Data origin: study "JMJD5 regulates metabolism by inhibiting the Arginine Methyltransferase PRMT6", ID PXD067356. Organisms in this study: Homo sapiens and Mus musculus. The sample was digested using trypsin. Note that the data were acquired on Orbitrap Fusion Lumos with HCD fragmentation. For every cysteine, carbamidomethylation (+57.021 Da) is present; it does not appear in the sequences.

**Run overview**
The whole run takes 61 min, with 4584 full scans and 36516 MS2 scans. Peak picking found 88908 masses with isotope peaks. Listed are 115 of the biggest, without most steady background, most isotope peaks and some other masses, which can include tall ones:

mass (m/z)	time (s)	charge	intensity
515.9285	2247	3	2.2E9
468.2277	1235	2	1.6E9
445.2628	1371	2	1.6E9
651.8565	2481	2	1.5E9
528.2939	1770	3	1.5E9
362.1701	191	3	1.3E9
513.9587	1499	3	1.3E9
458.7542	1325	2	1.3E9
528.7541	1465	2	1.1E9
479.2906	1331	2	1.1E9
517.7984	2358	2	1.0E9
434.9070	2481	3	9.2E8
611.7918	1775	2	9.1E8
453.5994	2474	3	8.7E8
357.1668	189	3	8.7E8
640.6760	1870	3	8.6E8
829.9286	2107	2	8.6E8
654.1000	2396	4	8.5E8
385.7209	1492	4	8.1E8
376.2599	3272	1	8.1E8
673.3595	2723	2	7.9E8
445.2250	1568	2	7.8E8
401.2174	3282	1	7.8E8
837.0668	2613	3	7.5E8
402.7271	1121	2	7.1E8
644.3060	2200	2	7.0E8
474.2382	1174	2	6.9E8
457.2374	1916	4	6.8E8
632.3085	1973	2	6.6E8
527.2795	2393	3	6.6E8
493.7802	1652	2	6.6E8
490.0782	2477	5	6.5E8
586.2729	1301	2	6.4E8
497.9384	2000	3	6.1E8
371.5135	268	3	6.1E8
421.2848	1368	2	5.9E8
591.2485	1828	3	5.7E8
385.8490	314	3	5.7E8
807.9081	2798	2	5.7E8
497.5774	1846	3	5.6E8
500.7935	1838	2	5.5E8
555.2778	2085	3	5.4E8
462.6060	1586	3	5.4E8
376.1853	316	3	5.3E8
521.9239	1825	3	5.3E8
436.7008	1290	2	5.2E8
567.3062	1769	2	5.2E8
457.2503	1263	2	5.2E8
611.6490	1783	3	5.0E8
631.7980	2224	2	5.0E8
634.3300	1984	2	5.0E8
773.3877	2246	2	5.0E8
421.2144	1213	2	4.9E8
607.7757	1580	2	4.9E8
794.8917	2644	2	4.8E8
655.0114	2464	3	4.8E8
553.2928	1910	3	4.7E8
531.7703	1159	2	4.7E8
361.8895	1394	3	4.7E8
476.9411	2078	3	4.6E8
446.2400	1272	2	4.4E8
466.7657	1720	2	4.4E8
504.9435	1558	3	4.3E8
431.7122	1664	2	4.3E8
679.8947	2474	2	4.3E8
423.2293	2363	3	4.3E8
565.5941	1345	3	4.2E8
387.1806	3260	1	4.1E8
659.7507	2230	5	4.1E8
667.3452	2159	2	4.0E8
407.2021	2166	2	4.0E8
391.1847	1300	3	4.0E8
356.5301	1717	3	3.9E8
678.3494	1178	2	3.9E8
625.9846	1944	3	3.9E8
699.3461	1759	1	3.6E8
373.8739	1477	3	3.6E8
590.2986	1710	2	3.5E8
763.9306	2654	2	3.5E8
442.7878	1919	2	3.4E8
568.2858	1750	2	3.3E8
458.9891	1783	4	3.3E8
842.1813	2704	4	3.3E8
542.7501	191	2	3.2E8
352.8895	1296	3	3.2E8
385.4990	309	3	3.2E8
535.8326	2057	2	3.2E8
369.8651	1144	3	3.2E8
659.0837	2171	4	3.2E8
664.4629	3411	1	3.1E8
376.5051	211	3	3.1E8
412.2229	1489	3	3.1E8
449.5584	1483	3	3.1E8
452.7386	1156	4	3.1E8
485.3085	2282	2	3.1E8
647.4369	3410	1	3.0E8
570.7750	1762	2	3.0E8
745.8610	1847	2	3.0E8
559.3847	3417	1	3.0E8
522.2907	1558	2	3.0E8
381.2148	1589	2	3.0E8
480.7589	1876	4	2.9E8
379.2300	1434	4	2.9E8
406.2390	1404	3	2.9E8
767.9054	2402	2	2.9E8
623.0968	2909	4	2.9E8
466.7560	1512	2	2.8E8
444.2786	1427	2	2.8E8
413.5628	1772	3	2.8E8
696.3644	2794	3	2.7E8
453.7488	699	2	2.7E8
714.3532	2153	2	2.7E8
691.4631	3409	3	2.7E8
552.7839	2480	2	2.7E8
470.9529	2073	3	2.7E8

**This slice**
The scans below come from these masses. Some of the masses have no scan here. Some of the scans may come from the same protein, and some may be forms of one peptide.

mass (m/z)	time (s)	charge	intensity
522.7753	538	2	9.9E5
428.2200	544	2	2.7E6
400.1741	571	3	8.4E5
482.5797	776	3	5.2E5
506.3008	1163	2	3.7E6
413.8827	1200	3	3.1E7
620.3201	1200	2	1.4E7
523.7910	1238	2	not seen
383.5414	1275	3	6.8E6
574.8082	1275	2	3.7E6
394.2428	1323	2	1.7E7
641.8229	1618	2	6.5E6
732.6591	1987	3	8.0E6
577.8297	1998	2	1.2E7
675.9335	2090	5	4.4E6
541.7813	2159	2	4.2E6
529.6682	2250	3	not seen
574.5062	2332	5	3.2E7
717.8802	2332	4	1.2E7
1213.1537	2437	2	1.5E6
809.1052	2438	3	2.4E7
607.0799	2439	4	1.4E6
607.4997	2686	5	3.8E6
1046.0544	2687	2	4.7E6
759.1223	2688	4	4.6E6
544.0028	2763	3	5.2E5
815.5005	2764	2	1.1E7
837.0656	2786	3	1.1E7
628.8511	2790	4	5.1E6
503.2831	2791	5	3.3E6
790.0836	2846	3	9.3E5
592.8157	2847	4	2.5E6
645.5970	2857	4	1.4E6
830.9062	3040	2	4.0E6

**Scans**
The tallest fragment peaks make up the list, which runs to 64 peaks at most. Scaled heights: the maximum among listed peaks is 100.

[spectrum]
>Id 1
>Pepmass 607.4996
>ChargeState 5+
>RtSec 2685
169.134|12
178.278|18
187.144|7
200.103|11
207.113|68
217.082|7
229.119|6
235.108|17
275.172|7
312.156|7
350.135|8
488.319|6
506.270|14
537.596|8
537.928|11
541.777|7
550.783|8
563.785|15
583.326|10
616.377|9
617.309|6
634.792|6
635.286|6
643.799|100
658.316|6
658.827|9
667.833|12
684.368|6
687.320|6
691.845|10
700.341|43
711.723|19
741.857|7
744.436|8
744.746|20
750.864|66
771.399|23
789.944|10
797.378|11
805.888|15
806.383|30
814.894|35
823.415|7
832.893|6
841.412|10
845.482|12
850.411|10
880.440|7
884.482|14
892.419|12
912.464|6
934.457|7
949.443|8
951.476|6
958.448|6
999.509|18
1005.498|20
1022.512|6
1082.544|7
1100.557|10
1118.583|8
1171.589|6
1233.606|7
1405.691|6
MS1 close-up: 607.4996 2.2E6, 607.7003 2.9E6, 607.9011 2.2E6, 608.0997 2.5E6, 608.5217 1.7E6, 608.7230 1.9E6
Matched peaks: 200.103 [y5+++]; 207.113 [a2]; 217.082 [int DT]; 229.119 [int LD]; 235.108 [b2]; 275.172 [y2]; 350.135 [b3]; 506.270 [y9++]; 563.785 [y10++]; 617.309 [b11++]; 634.792 [y11-H2O++]; 635.286 [y11-NH3++]; 643.799 [y11++]; 658.827 [b12-H2O++]; 667.833 [b12++]; 700.341 [y12++]; 741.857 [y13-H2O++]; 750.864 [y13++]; 805.888 [y14-H2O++]; 806.383 [y14-NH3++]; 814.894 [y14++]; 823.415 [y7-H2O]; 850.411 [y15++]; 892.419 [b8]; 912.464 [y8]; 949.443 [y17-H2O++]; 958.448 [y17++]; 1005.498 [b9]; 1118.583 [b10]; 1233.606 [b11]; 1405.691 [b13]
Interpretation: AYDTVREGILDTAQTICDVASRGHEQK (99%)

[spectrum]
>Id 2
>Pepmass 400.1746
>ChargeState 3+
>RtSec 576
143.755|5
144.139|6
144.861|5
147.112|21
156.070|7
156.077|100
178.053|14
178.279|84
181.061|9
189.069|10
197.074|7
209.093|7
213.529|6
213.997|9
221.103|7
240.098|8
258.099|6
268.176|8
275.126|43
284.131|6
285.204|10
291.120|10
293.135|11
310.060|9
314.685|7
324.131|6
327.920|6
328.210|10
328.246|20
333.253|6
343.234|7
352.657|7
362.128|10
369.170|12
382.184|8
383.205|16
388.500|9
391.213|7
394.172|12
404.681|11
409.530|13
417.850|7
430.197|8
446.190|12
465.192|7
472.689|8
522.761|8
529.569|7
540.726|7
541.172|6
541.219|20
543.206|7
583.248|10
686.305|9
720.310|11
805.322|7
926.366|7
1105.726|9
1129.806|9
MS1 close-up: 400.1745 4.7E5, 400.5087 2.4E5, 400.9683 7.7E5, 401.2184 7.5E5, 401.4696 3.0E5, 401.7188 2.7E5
Matched peaks: nothing assigned
Interpretation: unassigned

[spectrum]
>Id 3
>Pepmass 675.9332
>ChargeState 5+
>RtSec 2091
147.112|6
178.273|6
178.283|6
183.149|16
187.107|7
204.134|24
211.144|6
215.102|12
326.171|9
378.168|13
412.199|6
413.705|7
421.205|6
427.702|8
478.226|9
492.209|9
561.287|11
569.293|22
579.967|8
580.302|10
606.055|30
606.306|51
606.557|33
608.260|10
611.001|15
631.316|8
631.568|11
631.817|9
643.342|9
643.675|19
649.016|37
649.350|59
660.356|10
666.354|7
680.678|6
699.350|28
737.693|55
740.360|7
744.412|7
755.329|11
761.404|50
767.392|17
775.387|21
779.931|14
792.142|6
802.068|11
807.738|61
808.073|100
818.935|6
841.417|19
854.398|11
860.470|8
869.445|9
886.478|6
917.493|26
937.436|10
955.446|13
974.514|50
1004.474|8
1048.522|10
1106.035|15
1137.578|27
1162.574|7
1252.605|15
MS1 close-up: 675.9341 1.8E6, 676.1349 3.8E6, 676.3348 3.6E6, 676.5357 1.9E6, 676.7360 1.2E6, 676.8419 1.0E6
Matched peaks: 147.112 [y1]; 187.107 [y2-NH3]; 204.134 [y2]; 326.171 [int PLD]; 378.168 [b6++]; 427.702 [b7++]; 478.226 [b8++]; 569.293 [int PLDGSV]; 579.967 [y15+++]; 580.302 [y15+++ 13C]; 608.260 [b5]; 699.350 [y19+++]; 737.693 [y20+++]; 755.329 [b6]; 775.387 [y21+++]; 807.738 [y22+++]; 808.073 [y22+++ 13C]; 841.417 [y23+++]; 854.398 [b7]; 869.445 [y15++]; 937.436 [b8-H2O]; 955.446 [b8]; 1048.522 [y19++]; 1106.035 [y20++]; 1162.574 [y21++]
Interpretation: NPVCHFVTPLDGSVDVDEHRRPEAITTEGK (90%)

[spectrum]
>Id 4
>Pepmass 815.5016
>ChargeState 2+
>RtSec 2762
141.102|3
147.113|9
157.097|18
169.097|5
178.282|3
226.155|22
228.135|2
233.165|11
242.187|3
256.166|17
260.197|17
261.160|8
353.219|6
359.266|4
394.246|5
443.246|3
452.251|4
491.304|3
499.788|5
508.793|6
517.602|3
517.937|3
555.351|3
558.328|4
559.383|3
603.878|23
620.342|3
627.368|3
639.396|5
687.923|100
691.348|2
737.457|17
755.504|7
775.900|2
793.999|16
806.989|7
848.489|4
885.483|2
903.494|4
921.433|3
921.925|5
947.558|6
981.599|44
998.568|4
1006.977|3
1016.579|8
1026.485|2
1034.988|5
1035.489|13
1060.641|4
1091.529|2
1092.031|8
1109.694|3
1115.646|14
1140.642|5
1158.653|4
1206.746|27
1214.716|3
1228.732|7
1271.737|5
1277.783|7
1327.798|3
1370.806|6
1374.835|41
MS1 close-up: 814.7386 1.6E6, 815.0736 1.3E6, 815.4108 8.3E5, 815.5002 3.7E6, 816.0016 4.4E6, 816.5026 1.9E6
Matched peaks: 141.102 [int PA-CO]; 147.113 [y1]; 157.097 [b1]; 169.097 [int PA]; 226.155 [int PK]; 242.187 [y2-H2O]; 256.166 [b2]; 260.197 [y2]; 353.219 [b3]; 359.266 [y3]; 394.246 [int PAPK]; 452.251 [int PKPE]; 491.304 [y9++]; 555.351 [y10++]; 559.383 [y5]; 603.878 [y11++]; 620.342 [int PAPKPE]; 627.368 [b12-H2O++]; 639.396 [y12++]; 687.923 [y13++]; 737.457 [y14++]; 755.504 [y7]; 806.989 [precursor-NH3++]; 981.599 [y9]; 1109.694 [y10]; 1140.642 [b11-H2O]; 1158.653 [b11]; 1206.746 [y11]; 1271.737 [b12]; 1277.783 [y12]; 1370.806 [b13]; 1374.835 [y13]
Interpretation: [Carbamyl]-IVPAPKPEPVSLVLK (85%)

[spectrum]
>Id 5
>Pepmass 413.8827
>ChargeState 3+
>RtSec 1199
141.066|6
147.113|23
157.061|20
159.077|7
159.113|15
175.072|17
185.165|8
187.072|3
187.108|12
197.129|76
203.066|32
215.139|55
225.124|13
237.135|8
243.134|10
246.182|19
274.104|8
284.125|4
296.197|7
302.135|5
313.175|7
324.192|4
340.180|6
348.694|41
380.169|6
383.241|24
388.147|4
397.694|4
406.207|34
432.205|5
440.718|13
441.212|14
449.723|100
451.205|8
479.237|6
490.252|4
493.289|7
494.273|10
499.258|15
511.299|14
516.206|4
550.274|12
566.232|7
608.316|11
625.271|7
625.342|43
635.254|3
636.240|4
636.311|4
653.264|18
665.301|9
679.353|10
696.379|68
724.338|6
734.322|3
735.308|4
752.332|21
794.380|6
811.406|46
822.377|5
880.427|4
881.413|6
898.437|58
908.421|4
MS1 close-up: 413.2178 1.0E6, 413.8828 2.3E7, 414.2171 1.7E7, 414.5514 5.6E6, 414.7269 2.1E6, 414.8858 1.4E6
Matched peaks: 147.113 [y1]; 159.077 [int DA-CO]; 159.113 [int VS-CO]; 175.072 [int SD-CO]; 187.072 [int DA]; 187.108 [int VS]; 203.066 [int SD]; 215.139 [a2]; 225.124 [b2-H2O]; 237.135 [int HV]; 243.134 [b2]; 246.182 [y2]; 274.104 [int SDA]; 284.125 [int VSD-H2O]; 302.135 [int VSD]; 313.175 [y5++]; 324.192 [b3-H2O]; 340.180 [y6-NH3++]; 348.694 [y6++]; 380.169 [int NQH]; 383.241 [y3]; 388.147 [int SDAN]; 397.694 [y7-NH3++]; 406.207 [y7++]; 440.718 [y8-H2O++]; 441.212 [y8-NH3++]; 449.723 [y8++]; 451.205 [int ANQH]; 479.237 [int NQHV]; 490.252 [y9-H2O++]; 493.289 [y4-H2O]; 494.273 [y4-NH3]; 499.258 [y9++]; 511.299 [y4]; 608.316 [y5-NH3]; 625.342 [y5]; 679.353 [y6-NH3]; 696.379 [y6]; 794.380 [y7-NH3]; 811.406 [y7]; 880.427 [y8-H2O]; 881.413 [y8-NH3]; 898.437 [y8]
Interpretation: ELVSDANQHVK (99%)

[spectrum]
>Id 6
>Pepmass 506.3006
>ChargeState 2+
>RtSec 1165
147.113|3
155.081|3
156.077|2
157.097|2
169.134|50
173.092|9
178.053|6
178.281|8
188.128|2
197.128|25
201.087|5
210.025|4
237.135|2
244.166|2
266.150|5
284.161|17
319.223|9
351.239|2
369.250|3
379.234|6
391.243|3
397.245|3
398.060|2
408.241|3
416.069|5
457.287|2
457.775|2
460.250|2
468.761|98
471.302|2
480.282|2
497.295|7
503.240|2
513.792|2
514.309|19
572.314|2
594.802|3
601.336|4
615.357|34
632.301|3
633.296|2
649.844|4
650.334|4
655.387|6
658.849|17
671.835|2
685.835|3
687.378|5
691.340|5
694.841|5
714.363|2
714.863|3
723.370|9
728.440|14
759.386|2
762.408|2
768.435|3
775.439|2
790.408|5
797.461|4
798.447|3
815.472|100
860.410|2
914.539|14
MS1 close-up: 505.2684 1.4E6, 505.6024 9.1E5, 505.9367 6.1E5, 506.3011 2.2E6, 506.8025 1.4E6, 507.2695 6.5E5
Matched peaks: 147.113 [y1]; 169.134 [a2]; 197.128 [b2]; 244.166 [y2]; 266.150 [b3-H2O]; 284.161 [b3]; 369.250 [a4]; 379.234 [b4-H2O]; 397.245 [b4]; 408.241 [y8++]; 457.287 [y4]; 457.775 [y9++]; 480.282 [b5-H2O]; 497.295 [precursor-H2O++]; 514.309 [y5]; 615.357 [y6]; 728.440 [y7]; 768.435 [b8]; 797.461 [y8-H2O]; 798.447 [y8-NH3]; 815.472 [y8]; 914.539 [y9]
Interpretation: PVSLTGGRPK (99%)

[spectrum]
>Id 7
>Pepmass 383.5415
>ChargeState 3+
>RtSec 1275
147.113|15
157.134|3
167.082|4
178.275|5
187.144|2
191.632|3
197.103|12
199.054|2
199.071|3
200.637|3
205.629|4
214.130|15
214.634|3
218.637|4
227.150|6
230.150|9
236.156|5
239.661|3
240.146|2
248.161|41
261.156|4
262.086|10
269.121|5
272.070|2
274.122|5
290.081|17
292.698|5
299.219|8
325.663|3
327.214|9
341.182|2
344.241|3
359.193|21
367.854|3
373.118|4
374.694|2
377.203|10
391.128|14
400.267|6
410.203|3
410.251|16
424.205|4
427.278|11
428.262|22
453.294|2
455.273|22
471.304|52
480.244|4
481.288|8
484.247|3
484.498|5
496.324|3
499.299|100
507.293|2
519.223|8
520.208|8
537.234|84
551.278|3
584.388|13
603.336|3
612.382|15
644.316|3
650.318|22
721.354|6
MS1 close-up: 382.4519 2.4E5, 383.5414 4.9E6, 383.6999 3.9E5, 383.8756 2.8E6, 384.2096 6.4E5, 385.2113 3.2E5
Matched peaks: 147.113 [y1]; 197.103 [b2-NH3]; 205.629 [b4-H2O++]; 214.130 [b2]; 214.634 [b4++]; 230.150 [y2-H2O]; 248.161 [y2]; 262.086 [int CE-CO]; 269.121 [y4++]; 272.070 [int CE-H2O]; 274.122 [int LC]; 290.081 [int CE]; 299.219 [a3]; 325.663 [y5++]; 327.214 [b3]; 359.193 [y3-H2O]; 373.118 [int CET-H2O]; 377.203 [y3]; 391.128 [int CET]; 400.267 [a4]; 410.251 [b4-H2O]; 428.262 [b4]; 471.304 [a5]; 481.288 [b5-H2O]; 499.299 [b5]; 519.223 [y4-H2O]; 520.208 [y4-NH3]; 537.234 [y4]; 584.388 [a6]; 612.382 [b6]; 650.318 [y5]; 721.354 [y6]
Interpretation: GRITALCETK (99%)

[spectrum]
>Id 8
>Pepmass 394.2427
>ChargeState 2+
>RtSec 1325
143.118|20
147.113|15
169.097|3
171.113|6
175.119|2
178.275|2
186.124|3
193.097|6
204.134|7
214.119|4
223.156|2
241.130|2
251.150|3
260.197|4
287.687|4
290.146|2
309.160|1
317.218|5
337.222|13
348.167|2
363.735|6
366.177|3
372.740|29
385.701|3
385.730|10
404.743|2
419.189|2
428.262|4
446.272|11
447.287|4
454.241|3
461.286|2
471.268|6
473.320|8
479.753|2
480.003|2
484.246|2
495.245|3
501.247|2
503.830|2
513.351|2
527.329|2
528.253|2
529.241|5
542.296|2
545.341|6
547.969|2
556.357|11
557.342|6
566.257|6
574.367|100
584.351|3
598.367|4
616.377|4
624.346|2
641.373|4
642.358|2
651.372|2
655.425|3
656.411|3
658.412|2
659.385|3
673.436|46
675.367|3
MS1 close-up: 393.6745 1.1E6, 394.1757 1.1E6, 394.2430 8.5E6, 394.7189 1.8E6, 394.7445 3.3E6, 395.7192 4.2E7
Matched peaks: 143.118 [int IG-CO]; 147.113 [y1]; 171.113 [int IG]; 186.124 [a2]; 204.134 [y2]; 214.119 [b2]; 287.687 [y5++]; 317.218 [y3]; 337.222 [y6++]; 385.730 [precursor-NH3++]; 428.262 [int TRIG]; 454.241 [b4-NH3]; 471.268 [b4]; 473.320 [y4]; 556.357 [y5-H2O]; 557.342 [y5-NH3]; 574.367 [y5]; 584.351 [b5]; 624.346 [b6-NH3]; 641.373 [b6]; 655.425 [y6-H2O]; 656.411 [y6-NH3]; 673.436 [y6]
Interpretation: [Carbamyl]-AVTRIGK (85%)

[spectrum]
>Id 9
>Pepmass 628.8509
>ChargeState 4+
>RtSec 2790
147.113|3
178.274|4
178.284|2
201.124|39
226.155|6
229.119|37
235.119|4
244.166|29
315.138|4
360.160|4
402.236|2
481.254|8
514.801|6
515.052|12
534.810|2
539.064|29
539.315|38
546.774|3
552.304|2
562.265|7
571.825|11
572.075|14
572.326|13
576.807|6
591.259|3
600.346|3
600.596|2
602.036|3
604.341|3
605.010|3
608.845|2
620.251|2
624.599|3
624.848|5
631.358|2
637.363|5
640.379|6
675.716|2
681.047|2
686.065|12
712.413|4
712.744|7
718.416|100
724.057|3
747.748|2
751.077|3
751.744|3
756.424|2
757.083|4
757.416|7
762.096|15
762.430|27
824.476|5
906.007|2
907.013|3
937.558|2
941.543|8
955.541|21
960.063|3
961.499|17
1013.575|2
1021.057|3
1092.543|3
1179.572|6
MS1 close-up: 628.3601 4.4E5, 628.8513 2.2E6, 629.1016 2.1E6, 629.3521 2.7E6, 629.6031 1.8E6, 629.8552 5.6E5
Matched peaks: 147.113 [y1]; 201.124 [a2]; 226.155 [y2-H2O]; 229.119 [b2]; 235.119 [int PH]; 244.166 [y2]; 360.160 [b3]; 539.064 [y20++++]; 539.315 [y20++++ 13C]; 571.825 [y21++++]; 572.075 [y21++++ 13C]; 572.326 [y21++++ 13C2]; 602.036 [y17+++]; 624.599 [precursor-NH3++++]; 624.848 [precursor-NH3++++ 13C]; 640.379 [y18+++]; 686.065 [y19+++]; 718.416 [y20+++]; 724.057 [b20+++]; 757.083 [b21+++]; 757.416 [b21+++ 13C]; 762.096 [y21+++]; 762.430 [y21+++ 13C]; 824.476 [y7]; 937.558 [y8]; 960.063 [y18++]
Interpretation: DLMPHDLARAALTGLLHRTSVPK (90%)

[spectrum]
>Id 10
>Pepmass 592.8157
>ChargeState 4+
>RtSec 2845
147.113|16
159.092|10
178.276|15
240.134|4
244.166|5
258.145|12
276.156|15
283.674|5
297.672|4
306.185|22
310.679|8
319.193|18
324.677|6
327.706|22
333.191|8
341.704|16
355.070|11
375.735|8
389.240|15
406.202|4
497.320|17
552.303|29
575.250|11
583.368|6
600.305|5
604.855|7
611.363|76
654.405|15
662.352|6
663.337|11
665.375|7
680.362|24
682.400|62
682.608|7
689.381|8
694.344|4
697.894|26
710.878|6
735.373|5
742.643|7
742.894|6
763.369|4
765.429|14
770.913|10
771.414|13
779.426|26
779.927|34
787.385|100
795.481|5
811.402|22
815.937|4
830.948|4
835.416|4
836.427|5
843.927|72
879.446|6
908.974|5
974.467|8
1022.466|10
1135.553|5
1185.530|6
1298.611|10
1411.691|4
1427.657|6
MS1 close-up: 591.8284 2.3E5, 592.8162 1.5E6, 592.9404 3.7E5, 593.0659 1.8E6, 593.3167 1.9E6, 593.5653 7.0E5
Matched peaks: 147.113 [y1]; 159.092 [W immonium]; 258.145 [y2-H2O]; 276.156 [y2]; 297.672 [b5-NH3++]; 306.185 [b5++]; 333.191 [b6-NH3++]; 341.704 [b6++]; 389.240 [y3]; 406.202 [y6++]; 497.320 [b4]; 552.303 [y4]; 583.368 [a5]; 600.305 [int WRAW]; 604.855 [b10++]; 611.363 [b5]; 654.405 [a6]; 662.352 [y5-H2O]; 663.337 [y5-NH3]; 665.375 [b6-NH3]; 680.362 [y5]; 682.400 [b6]; 689.381 [b11-NH3++]; 694.344 [y10++]; 697.894 [b11++]; 770.913 [b12-NH3++]; 771.414 [b12-NH3++ 13C]; 779.426 [b12++]; 779.927 [b12++ 13C]; 787.385 [y11++]; 795.481 [b7]; 811.402 [y6]; 835.416 [y12-NH3++]; 836.427 [b13-NH3++]; 843.927 [y12++]; 879.446 [y13++]; 908.974 [b14++]; 974.467 [y7]
Interpretation: IRLNNAIWRAWYMQYLEK (99%)

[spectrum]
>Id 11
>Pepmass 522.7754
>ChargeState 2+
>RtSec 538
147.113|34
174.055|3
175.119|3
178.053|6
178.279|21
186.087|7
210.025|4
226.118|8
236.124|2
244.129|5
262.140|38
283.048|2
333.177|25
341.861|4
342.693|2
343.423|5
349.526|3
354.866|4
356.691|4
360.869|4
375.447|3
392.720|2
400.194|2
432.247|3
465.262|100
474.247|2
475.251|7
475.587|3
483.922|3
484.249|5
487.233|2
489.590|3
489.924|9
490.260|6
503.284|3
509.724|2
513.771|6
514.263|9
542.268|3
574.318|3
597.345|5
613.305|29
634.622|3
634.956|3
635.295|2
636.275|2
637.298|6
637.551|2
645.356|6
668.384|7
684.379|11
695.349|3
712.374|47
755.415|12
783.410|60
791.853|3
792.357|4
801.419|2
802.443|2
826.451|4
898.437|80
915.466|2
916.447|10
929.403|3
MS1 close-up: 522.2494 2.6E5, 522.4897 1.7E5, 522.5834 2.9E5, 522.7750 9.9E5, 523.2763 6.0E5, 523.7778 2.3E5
Matched peaks: 147.113 [y1]; 244.129 [y2-H2O]; 262.140 [y2]; 333.177 [y3]; 356.691 [b8++]; 392.720 [y8-NH3++]; 400.194 [b4]; 432.247 [y4]; 465.262 [y10++]; 503.284 [y5]; 513.771 [precursor-H2O++]; 514.263 [precursor-NH3++]; 542.268 [b6]; 574.318 [y6]; 613.305 [b7]; 645.356 [y7]; 684.379 [a8]; 695.349 [b8-NH3]; 712.374 [b8]; 755.415 [a9]; 783.410 [b9]; 898.437 [b10]
Interpretation: DGARAAAVADK (99%)

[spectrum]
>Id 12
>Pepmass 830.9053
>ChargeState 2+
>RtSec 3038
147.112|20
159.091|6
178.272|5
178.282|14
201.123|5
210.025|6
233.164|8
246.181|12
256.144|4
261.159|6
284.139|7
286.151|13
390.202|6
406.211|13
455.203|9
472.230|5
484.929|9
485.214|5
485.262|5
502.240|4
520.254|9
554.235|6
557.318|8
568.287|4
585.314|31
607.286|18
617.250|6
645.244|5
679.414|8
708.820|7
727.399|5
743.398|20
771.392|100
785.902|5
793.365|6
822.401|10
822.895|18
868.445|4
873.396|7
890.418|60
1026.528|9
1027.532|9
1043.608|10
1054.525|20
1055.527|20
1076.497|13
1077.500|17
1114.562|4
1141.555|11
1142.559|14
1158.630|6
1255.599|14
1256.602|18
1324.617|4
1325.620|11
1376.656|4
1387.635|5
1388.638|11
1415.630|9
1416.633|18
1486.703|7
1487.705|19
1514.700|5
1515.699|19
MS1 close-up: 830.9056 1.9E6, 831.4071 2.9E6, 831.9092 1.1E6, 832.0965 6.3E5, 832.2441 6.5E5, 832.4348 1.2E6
Matched peaks: 147.112 [y1]; 159.091 [W immonium]; 246.181 [y2]; 256.144 [int WP-CO]; 284.139 [int WP]; 286.151 [b2]; 406.211 [y3]; 455.203 [b3-NH3]; 472.230 [b3]; 485.214 [int PWSN]; 502.240 [y4-H2O]; 520.254 [y4]; 557.318 [a4]; 568.287 [b4-NH3]; 585.314 [b4]; 607.286 [y5]; 645.244 [int PWSNC]; 743.398 [a5]; 771.392 [b5]; 793.365 [y6]; 868.445 [b6]; 873.396 [y7-NH3]; 890.418 [y7]; 1026.528 [a7]; 1027.532 [a7 13C]; 1054.525 [b7]; 1055.527 [b7 13C]; 1076.497 [y8]; 1077.500 [y8 13C]; 1141.555 [b8]; 1142.559 [b8 13C]; 1255.599 [b9]; 1256.602 [b9 13C]; 1387.635 [a10]; 1415.630 [b10]; 1486.703 [a11]; 1514.700 [b11]
Interpretation: [Acetyl]-SRWLWPWSNCVK (99%)

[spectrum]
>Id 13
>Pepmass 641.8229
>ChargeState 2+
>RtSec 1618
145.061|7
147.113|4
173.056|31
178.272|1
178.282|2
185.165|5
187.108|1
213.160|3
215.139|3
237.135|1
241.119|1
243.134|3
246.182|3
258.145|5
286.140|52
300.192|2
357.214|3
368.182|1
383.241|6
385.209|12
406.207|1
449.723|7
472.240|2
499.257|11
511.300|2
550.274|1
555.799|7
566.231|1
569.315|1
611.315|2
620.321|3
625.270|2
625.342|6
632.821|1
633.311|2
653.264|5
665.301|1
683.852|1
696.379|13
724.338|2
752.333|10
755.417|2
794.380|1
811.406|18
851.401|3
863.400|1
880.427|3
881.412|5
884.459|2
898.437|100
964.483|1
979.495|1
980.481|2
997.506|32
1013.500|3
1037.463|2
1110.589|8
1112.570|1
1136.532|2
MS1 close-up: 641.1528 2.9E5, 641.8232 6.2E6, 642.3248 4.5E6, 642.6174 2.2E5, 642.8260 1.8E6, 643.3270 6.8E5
Relative to scan 5, the neutral mass is about 43.00 Da heavier. Recurring here: scan 5's y4, y5, y6, y7, y7++, y8, y8++ and y9++. Shifted by that mass: scan 5's b2 to 286.140.
Matched peaks: 145.061 [a1]; 147.113 [y1]; 173.056 [b1]; 185.165 [int LV-CO]; 187.108 [int VS]; 213.160 [int LV]; 237.135 [int HV]; 246.182 [y2]; 258.145 [a2]; 286.140 [b2]; 300.192 [int LVS]; 357.214 [a3]; 383.241 [y3]; 385.209 [b3]; 406.207 [y7++]; 449.723 [y8++]; 472.240 [b4]; 499.257 [y9++]; 511.300 [y4]; 555.799 [y10++]; 625.342 [y5]; 632.821 [precursor-H2O++]; 633.311 [precursor-NH3++]; 696.379 [y6]; 794.380 [y7-NH3]; 811.406 [y7]; 880.427 [y8-H2O]; 881.412 [y8-NH3]; 898.437 [y8]; 979.495 [y9-H2O]; 980.481 [y9-NH3]; 997.506 [y9]; 1037.463 [b9]; 1110.589 [y10]; 1136.532 [b10]
Interpretation: [Carbamyl]-ELVSDANQHVK (90%)

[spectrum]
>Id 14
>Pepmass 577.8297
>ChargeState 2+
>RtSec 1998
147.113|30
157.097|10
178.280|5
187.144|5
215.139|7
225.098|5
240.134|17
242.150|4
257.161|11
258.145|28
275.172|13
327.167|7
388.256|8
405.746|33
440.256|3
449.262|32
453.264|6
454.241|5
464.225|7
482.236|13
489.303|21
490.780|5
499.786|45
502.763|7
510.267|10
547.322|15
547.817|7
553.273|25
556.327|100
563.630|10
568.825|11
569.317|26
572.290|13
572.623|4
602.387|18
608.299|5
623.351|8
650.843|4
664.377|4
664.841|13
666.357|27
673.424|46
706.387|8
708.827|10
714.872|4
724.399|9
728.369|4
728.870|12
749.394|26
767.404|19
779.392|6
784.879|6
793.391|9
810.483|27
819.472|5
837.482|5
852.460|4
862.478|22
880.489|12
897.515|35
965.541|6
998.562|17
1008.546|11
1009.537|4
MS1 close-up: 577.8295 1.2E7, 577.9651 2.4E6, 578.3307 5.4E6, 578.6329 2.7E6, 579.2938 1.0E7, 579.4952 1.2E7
Matched peaks: 147.113 [y1]; 157.097 [b1]; 187.144 [int IT-CO]; 215.139 [int IT]; 225.098 [int SH]; 240.134 [b2-H2O]; 242.150 [int LQ]; 257.161 [y2-H2O]; 258.145 [b2]; 275.172 [y2]; 327.167 [b3-H2O]; 388.256 [y3]; 405.746 [y7++]; 440.256 [y8-H2O++]; 449.262 [y8++]; 454.241 [a4]; 464.225 [b4-H2O]; 482.236 [b4]; 489.303 [y4]; 490.780 [y9-H2O++]; 499.786 [y9++]; 553.273 [b5]; 568.825 [precursor-H2O++]; 569.317 [precursor-NH3++]; 602.387 [y5]; 666.357 [b6]; 673.424 [y6]; 749.394 [b7-H2O]; 767.404 [b7]; 810.483 [y7]; 862.478 [b8-H2O]; 880.489 [b8]; 897.515 [y8]; 998.562 [y9]; 1008.546 [b9]
Interpretation: [Carbamyl]-LTSHAITLQK (90%)

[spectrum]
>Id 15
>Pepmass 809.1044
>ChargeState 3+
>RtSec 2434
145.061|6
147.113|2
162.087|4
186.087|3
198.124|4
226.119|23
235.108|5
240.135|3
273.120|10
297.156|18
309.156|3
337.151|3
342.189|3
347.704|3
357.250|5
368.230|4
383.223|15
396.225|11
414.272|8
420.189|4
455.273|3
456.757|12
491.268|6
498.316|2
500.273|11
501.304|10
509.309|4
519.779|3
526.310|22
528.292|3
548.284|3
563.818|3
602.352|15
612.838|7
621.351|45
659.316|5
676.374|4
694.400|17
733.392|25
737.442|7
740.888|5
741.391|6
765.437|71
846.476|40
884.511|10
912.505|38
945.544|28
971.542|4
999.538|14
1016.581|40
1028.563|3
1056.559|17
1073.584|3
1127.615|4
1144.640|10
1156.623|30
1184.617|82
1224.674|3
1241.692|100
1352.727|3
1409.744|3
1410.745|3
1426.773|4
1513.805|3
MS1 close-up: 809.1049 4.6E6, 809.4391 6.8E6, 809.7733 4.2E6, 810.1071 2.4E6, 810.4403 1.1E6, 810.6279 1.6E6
Matched peaks: 145.061 [int SG]; 147.113 [y1]; 186.087 [b2]; 198.124 [int QP-CO]; 226.119 [int QP]; 235.108 [int FS]; 240.135 [int APA]; 273.120 [int SGQ]; 297.156 [int PQA]; 342.189 [b3]; 347.704 [b7++]; 357.250 [y3]; 383.223 [b8++]; 396.225 [int PQAV]; 414.272 [y4]; 420.189 [int FSGQ]; 455.273 [b4]; 456.757 [b9++]; 491.268 [b10-H2O++]; 498.316 [a5]; 500.273 [b10++]; 501.304 [y5]; 509.309 [int PQAVI]; 519.779 [b11-H2O++]; 526.310 [b5]; 563.818 [y11-H2O++]; 602.352 [y6]; 612.838 [y12-NH3++]; 621.351 [y12++]; 676.374 [y13-H2O++]; 694.400 [b7]; 733.392 [y7]; 737.442 [a8]; 740.888 [b15++]; 741.391 [b15++ 13C]; 765.437 [b8]; 846.476 [y8]; 884.511 [a9]; 912.505 [b9]; 945.544 [y9]; 971.542 [a10]; 999.538 [b10]; 1016.581 [y10]; 1028.563 [a11]; 1056.559 [b11]; 1127.615 [y11-NH3]; 1144.640 [y11]; 1156.623 [a12]; 1184.617 [b12]; 1224.674 [y12-NH3]; 1241.692 [y12]; 1352.727 [y13-NH3]; 1426.773 [y14]; 1513.805 [y15]
Interpretation: NARIAPAAFSGQPQAVIMTSGPLK (99%)

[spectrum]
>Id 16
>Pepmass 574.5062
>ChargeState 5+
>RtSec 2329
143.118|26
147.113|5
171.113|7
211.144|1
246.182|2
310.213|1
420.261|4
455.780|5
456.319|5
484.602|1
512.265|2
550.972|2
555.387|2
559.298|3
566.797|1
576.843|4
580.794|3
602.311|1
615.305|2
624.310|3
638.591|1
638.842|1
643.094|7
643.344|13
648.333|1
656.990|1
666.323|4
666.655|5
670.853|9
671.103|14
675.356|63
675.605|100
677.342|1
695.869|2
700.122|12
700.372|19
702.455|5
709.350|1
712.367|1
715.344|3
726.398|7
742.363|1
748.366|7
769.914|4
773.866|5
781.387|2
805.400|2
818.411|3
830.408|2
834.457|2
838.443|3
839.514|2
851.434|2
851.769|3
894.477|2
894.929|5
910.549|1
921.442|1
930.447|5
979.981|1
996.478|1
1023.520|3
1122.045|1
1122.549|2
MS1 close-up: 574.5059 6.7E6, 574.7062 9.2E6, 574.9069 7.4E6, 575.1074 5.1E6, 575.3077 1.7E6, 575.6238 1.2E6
Matched peaks: 143.118 [a2]; 147.113 [y1]; 171.113 [b2]; 246.182 [y2]; 310.213 [int VPL]; 420.261 [y7++]; 455.780 [y8++]; 456.319 [y4]; 484.602 [y13+++]; 555.387 [y5]; 559.298 [y15+++]; 576.843 [y10++]; 602.311 [y16+++]; 677.342 [b19+++]; 702.455 [y6]; 726.398 [y13++]; 769.914 [y14++]; 838.443 [y15++]; 839.514 [y7]; 910.549 [y8]; 979.981 [b18++]
Interpretation: AVESLRAISHEHSPSDLEAHFVPLVK (99%)

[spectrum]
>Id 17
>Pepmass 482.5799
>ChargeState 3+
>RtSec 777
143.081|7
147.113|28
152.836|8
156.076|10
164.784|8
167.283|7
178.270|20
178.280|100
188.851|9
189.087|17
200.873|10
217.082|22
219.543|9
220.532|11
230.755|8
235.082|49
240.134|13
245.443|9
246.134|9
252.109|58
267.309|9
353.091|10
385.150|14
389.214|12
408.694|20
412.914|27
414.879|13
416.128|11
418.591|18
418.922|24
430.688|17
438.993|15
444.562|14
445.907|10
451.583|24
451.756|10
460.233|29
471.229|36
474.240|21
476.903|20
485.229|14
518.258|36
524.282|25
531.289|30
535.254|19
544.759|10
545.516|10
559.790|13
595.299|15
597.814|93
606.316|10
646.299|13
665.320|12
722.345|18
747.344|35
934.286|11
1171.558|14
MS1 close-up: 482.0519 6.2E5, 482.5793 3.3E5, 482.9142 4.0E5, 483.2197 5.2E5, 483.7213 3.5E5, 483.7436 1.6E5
Matched peaks: 147.113 [y1]; 235.082 [b2-NH3]; 252.109 [b2]; 389.214 [y4]; 408.694 [b7++]; 444.562 [y13+++]; 476.903 [precursor-NH3+++]; 485.229 [b9-NH3++]; 524.282 [y11++]; 531.289 [y6]; 597.814 [y12++]; 1171.558 [b12]
Interpretation: NHFSRSSVAAGGQK (99%)

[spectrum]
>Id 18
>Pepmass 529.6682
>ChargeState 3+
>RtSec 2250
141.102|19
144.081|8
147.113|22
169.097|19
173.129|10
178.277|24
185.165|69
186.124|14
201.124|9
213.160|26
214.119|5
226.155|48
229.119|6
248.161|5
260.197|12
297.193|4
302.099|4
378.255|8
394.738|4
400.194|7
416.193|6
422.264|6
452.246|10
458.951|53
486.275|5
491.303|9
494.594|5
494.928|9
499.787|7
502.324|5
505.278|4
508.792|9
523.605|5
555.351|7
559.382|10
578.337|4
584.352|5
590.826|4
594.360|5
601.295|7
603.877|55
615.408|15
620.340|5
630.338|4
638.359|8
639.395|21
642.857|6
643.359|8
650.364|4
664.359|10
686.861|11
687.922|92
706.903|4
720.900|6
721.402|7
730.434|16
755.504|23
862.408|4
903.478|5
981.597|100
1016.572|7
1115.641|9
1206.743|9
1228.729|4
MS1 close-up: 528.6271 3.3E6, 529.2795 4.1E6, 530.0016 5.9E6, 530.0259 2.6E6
Compared with scan 4, this peptide measures about 43.01 Da lighter. The peaks in common include that scan's y7, y9, y9++, y10++, y11, y11++, y12++ and y13++. Shifted by that mass: that scan's b2 to 213.160, b11 to 1115.641, b12 to 1228.729.
Matched peaks: 141.102 [int PA-CO]; 147.113 [y1]; 169.097 [int PA]; 173.129 [int SL-CO]; 185.165 [a2]; 201.124 [int SL]; 213.160 [b2]; 226.155 [int PK]; 260.197 [y2]; 297.193 [int APK]; 378.255 [y7++]; 458.951 [y13+++]; 491.303 [y9++]; 555.351 [y10++]; 559.382 [y5]; 603.877 [y11++]; 620.340 [int PAPKPE]; 639.395 [y12++]; 687.922 [y13++]; 755.504 [y7]; 981.597 [y9]; 1115.641 [b11]; 1206.743 [y11]; 1228.729 [b12]
Interpretation: IVPAPKPEPVSLVLK (99%)

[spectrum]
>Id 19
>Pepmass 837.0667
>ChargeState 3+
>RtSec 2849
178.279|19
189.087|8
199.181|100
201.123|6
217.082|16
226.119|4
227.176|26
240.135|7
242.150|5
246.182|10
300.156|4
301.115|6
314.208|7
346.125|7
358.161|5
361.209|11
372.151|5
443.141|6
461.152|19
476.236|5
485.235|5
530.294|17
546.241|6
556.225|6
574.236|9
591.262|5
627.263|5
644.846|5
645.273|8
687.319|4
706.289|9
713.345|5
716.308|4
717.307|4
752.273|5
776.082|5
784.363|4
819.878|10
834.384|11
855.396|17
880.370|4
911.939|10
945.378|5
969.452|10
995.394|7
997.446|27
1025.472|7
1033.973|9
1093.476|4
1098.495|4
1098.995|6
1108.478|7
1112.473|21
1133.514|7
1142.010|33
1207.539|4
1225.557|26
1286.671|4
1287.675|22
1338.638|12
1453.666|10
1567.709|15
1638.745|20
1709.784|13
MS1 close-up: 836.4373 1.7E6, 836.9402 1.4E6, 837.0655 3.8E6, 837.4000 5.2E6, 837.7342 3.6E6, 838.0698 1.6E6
Matched peaks: nothing assigned
Interpretation: none found

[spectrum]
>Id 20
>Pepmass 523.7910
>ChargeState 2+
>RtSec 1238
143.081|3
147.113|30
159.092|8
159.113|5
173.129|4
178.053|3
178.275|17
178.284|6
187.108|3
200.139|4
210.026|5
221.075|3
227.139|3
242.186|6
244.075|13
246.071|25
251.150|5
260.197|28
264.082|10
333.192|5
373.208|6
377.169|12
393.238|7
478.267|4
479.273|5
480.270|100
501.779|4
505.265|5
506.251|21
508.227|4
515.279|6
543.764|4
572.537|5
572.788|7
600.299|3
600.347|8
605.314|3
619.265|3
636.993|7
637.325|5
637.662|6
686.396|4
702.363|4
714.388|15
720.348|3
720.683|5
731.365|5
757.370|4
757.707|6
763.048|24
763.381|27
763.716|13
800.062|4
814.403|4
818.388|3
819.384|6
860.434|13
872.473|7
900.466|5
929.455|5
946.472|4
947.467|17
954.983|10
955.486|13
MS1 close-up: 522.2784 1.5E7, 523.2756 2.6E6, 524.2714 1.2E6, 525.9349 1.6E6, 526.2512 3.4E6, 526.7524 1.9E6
Matched peaks: 147.113 [y1]; 159.092 [W immonium]; 333.192 [y2]; 515.279 [precursor-NH3++]; 600.347 [b5]; 686.396 [a6]; 714.388 [b6]; 872.473 [a7]; 900.466 [b7]
Interpretation: TRTLQNWK (85%)

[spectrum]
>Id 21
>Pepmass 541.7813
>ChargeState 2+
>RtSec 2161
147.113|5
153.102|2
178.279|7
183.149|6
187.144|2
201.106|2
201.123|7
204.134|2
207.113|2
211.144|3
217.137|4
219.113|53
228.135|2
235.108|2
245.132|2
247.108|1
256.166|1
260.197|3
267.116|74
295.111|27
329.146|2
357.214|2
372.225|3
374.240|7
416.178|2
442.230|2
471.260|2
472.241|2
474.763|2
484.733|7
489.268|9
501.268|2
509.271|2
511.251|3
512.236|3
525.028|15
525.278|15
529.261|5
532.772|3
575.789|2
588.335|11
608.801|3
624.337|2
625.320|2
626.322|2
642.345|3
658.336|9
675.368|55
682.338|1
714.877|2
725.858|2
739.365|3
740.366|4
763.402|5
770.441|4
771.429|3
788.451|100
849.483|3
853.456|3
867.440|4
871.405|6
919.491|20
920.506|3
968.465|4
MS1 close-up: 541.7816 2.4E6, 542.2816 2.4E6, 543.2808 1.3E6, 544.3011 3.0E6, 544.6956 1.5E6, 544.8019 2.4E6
Matched peaks: 147.113 [y1]; 201.123 [int LS]; 217.137 [int ML-CO]; 228.135 [int NL]; 245.132 [int ML]; 260.197 [y2]; 267.116 [a2]; 295.111 [b2]; 329.146 [int VDN]; 357.214 [y3-NH3]; 374.240 [y3]; 416.178 [int SVDN]; 442.230 [int VDNL]; 471.260 [y4-H2O]; 472.241 [y4-NH3]; 489.268 [y4]; 532.772 [precursor-H2O++]; 588.335 [y5]; 658.336 [y6-NH3]; 675.368 [y6]; 770.441 [y7-H2O]; 771.429 [y7-NH3]; 788.451 [y7]; 919.491 [y8]
Interpretation: YMLSVDNLK (99%)

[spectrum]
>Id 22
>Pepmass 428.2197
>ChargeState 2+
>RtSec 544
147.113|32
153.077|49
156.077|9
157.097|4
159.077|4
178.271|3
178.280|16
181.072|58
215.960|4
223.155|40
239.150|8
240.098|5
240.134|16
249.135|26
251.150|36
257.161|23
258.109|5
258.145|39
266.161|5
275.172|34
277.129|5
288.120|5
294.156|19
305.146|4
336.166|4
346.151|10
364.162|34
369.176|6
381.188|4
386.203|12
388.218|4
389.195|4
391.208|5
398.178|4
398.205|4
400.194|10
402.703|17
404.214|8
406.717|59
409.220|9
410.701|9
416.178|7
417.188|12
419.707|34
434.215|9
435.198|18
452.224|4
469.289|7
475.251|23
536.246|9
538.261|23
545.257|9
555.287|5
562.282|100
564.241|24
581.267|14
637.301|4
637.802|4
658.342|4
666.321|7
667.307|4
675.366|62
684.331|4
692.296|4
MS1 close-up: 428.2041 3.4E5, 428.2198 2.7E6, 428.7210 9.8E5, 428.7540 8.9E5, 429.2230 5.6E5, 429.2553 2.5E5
Matched peaks: 147.113 [y1]; 153.077 [a1]; 159.077 [int SA]; 181.072 [b1]; 240.098 [int EQ-H2O]; 257.161 [y2-H2O]; 258.109 [int EQ]; 258.145 [y2-NH3]; 266.161 [a2]; 275.172 [y2]; 288.120 [int SAE]; 294.156 [b2]; 381.188 [b3]; 386.203 [y3-H2O]; 404.214 [y3]; 416.178 [int SAEQ]; 419.707 [precursor-NH3++]; 434.215 [b4-H2O]; 452.224 [b4]; 475.251 [y4]; 545.257 [y5-NH3]; 562.282 [y5]; 581.267 [b5]; 658.342 [y6-NH3]; 675.366 [y6]; 692.296 [b6-NH3]
Interpretation: [Carbamyl]-HISAEQK (90%)

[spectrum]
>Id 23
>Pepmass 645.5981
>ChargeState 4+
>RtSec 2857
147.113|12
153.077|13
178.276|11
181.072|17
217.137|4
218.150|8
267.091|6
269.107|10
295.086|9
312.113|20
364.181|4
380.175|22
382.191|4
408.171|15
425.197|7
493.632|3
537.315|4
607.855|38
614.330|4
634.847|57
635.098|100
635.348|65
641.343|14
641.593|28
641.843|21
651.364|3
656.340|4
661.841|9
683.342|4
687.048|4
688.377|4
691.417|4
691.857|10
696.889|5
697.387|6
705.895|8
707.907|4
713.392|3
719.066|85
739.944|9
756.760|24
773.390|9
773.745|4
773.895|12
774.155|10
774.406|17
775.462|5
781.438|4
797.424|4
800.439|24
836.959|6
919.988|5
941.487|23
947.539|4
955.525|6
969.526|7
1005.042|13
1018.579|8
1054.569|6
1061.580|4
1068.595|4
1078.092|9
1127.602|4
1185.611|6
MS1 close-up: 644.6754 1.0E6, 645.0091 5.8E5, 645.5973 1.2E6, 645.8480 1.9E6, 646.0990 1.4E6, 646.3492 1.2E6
Matched peaks: 147.113 [y1]; 153.077 [a1]; 181.072 [b1]; 218.150 [y2]; 312.113 [b2]; 425.197 [b3]; 607.855 [y11++]; 641.343 [precursor-NH3++++]; 641.593 [precursor-NH3++++ 13C]; 641.843 [precursor-NH3++++ 13C2]; 683.342 [b12++]; 719.066 [y20+++]; 756.760 [y21+++]; 800.439 [y22+++]; 947.539 [y8]; 1018.579 [y9]; 1078.092 [y20++]
Interpretation: [Carbamyl]-HMLPTVLRMAGDPVANVRFNVAK (35%)

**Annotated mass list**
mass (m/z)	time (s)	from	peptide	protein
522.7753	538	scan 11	DGARAAAVADK	TADA3
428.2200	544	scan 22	[Carbamyl]-HISAEQK	MLXIP (or a close relative)
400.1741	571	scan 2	unknown	-
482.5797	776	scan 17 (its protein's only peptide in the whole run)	NHFSRSSVAAGGQK	AGTPBP1 (rests on one peptide)
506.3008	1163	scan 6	PVSLTGGRPK	MLXIP
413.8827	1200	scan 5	ELVSDANQHVK	PPP2R1A
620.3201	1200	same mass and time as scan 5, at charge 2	ELVSDANQHVK	PPP2R1A
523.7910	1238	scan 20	TRTLQNWK	MLXIP
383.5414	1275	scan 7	GRITALCETK	ATG2A
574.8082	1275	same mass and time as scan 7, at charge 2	GRITALCETK	ATG2A
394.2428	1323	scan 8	[Carbamyl]-AVTRIGK	MLXIP
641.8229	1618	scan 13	[Carbamyl]-ELVSDANQHVK	PPP2R1A
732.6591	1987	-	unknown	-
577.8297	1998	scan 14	[Carbamyl]-LTSHAITLQK	MLXIP
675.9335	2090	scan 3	NPVCHFVTPLDGSVDVDEHRRPEAITTEGK	MLXIP
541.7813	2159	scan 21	YMLSVDNLK	DNM1
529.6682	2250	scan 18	IVPAPKPEPVSLVLK	MLXIP
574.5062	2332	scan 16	AVESLRAISHEHSPSDLEAHFVPLVK	PPP2R1A
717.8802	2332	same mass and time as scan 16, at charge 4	AVESLRAISHEHSPSDLEAHFVPLVK	PPP2R1A
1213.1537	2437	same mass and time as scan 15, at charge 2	NARIAPAAFSGQPQAVIMTSGPLK	MLXIP
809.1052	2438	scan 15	NARIAPAAFSGQPQAVIMTSGPLK	MLXIP
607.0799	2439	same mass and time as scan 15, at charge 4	NARIAPAAFSGQPQAVIMTSGPLK	MLXIP
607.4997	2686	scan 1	AYDTVREGILDTAQTICDVASRGHEQK	ATG2A
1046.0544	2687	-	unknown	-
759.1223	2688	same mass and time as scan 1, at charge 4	AYDTVREGILDTAQTICDVASRGHEQK	ATG2A
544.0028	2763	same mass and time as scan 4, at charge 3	[Carbamyl]-IVPAPKPEPVSLVLK	MLXIP
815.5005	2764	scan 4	[Carbamyl]-IVPAPKPEPVSLVLK	MLXIP
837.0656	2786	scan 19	unknown	-
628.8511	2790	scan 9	DLMPHDLARAALTGLLHRTSVPK	HADHB
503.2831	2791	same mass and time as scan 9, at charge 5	DLMPHDLARAALTGLLHRTSVPK	HADHB
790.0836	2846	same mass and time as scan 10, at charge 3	IRLNNAIWRAWYMQYLEK	MLXIP
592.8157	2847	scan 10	IRLNNAIWRAWYMQYLEK	MLXIP
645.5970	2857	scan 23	[Carbamyl]-HMLPTVLRMAGDPVANVRFNVAK (only a guess)	PPP2R1A, if the peptide is right
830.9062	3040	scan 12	[Acetyl]-SRWLWPWSNCVK	ATG2A

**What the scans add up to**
- Scans 1, 7 and 12: 3 peptides of Autophagy-related protein 2 homolog A (ATG2A, Q2TAZ0). These scans cover residues 2-13, 935-944 and 1854-1880 of its 1938 residues.
- Scans 3, 4, 6, 8, 10, 14, 15, 18, 20 and 22: 9 peptides of MLX-interacting protein (MLXIP, Q9HAP2). These scans cover residues 160-177, 180-209, 543-552, 557-595, 724-730, 752-761, 826-833 and 908-914 of its 919 residues. 1 of the peptides could also come from a close relative.
- Scans 5, 13 and 16: 2 peptides of Serine/threonine-protein phosphatase 2A 65 kDa regulatory subunit A alpha isoform (PPP2R1A, P30153). These scans cover residues 108-133 and 332-342 of its 589 residues. Scan 23 may belong here too.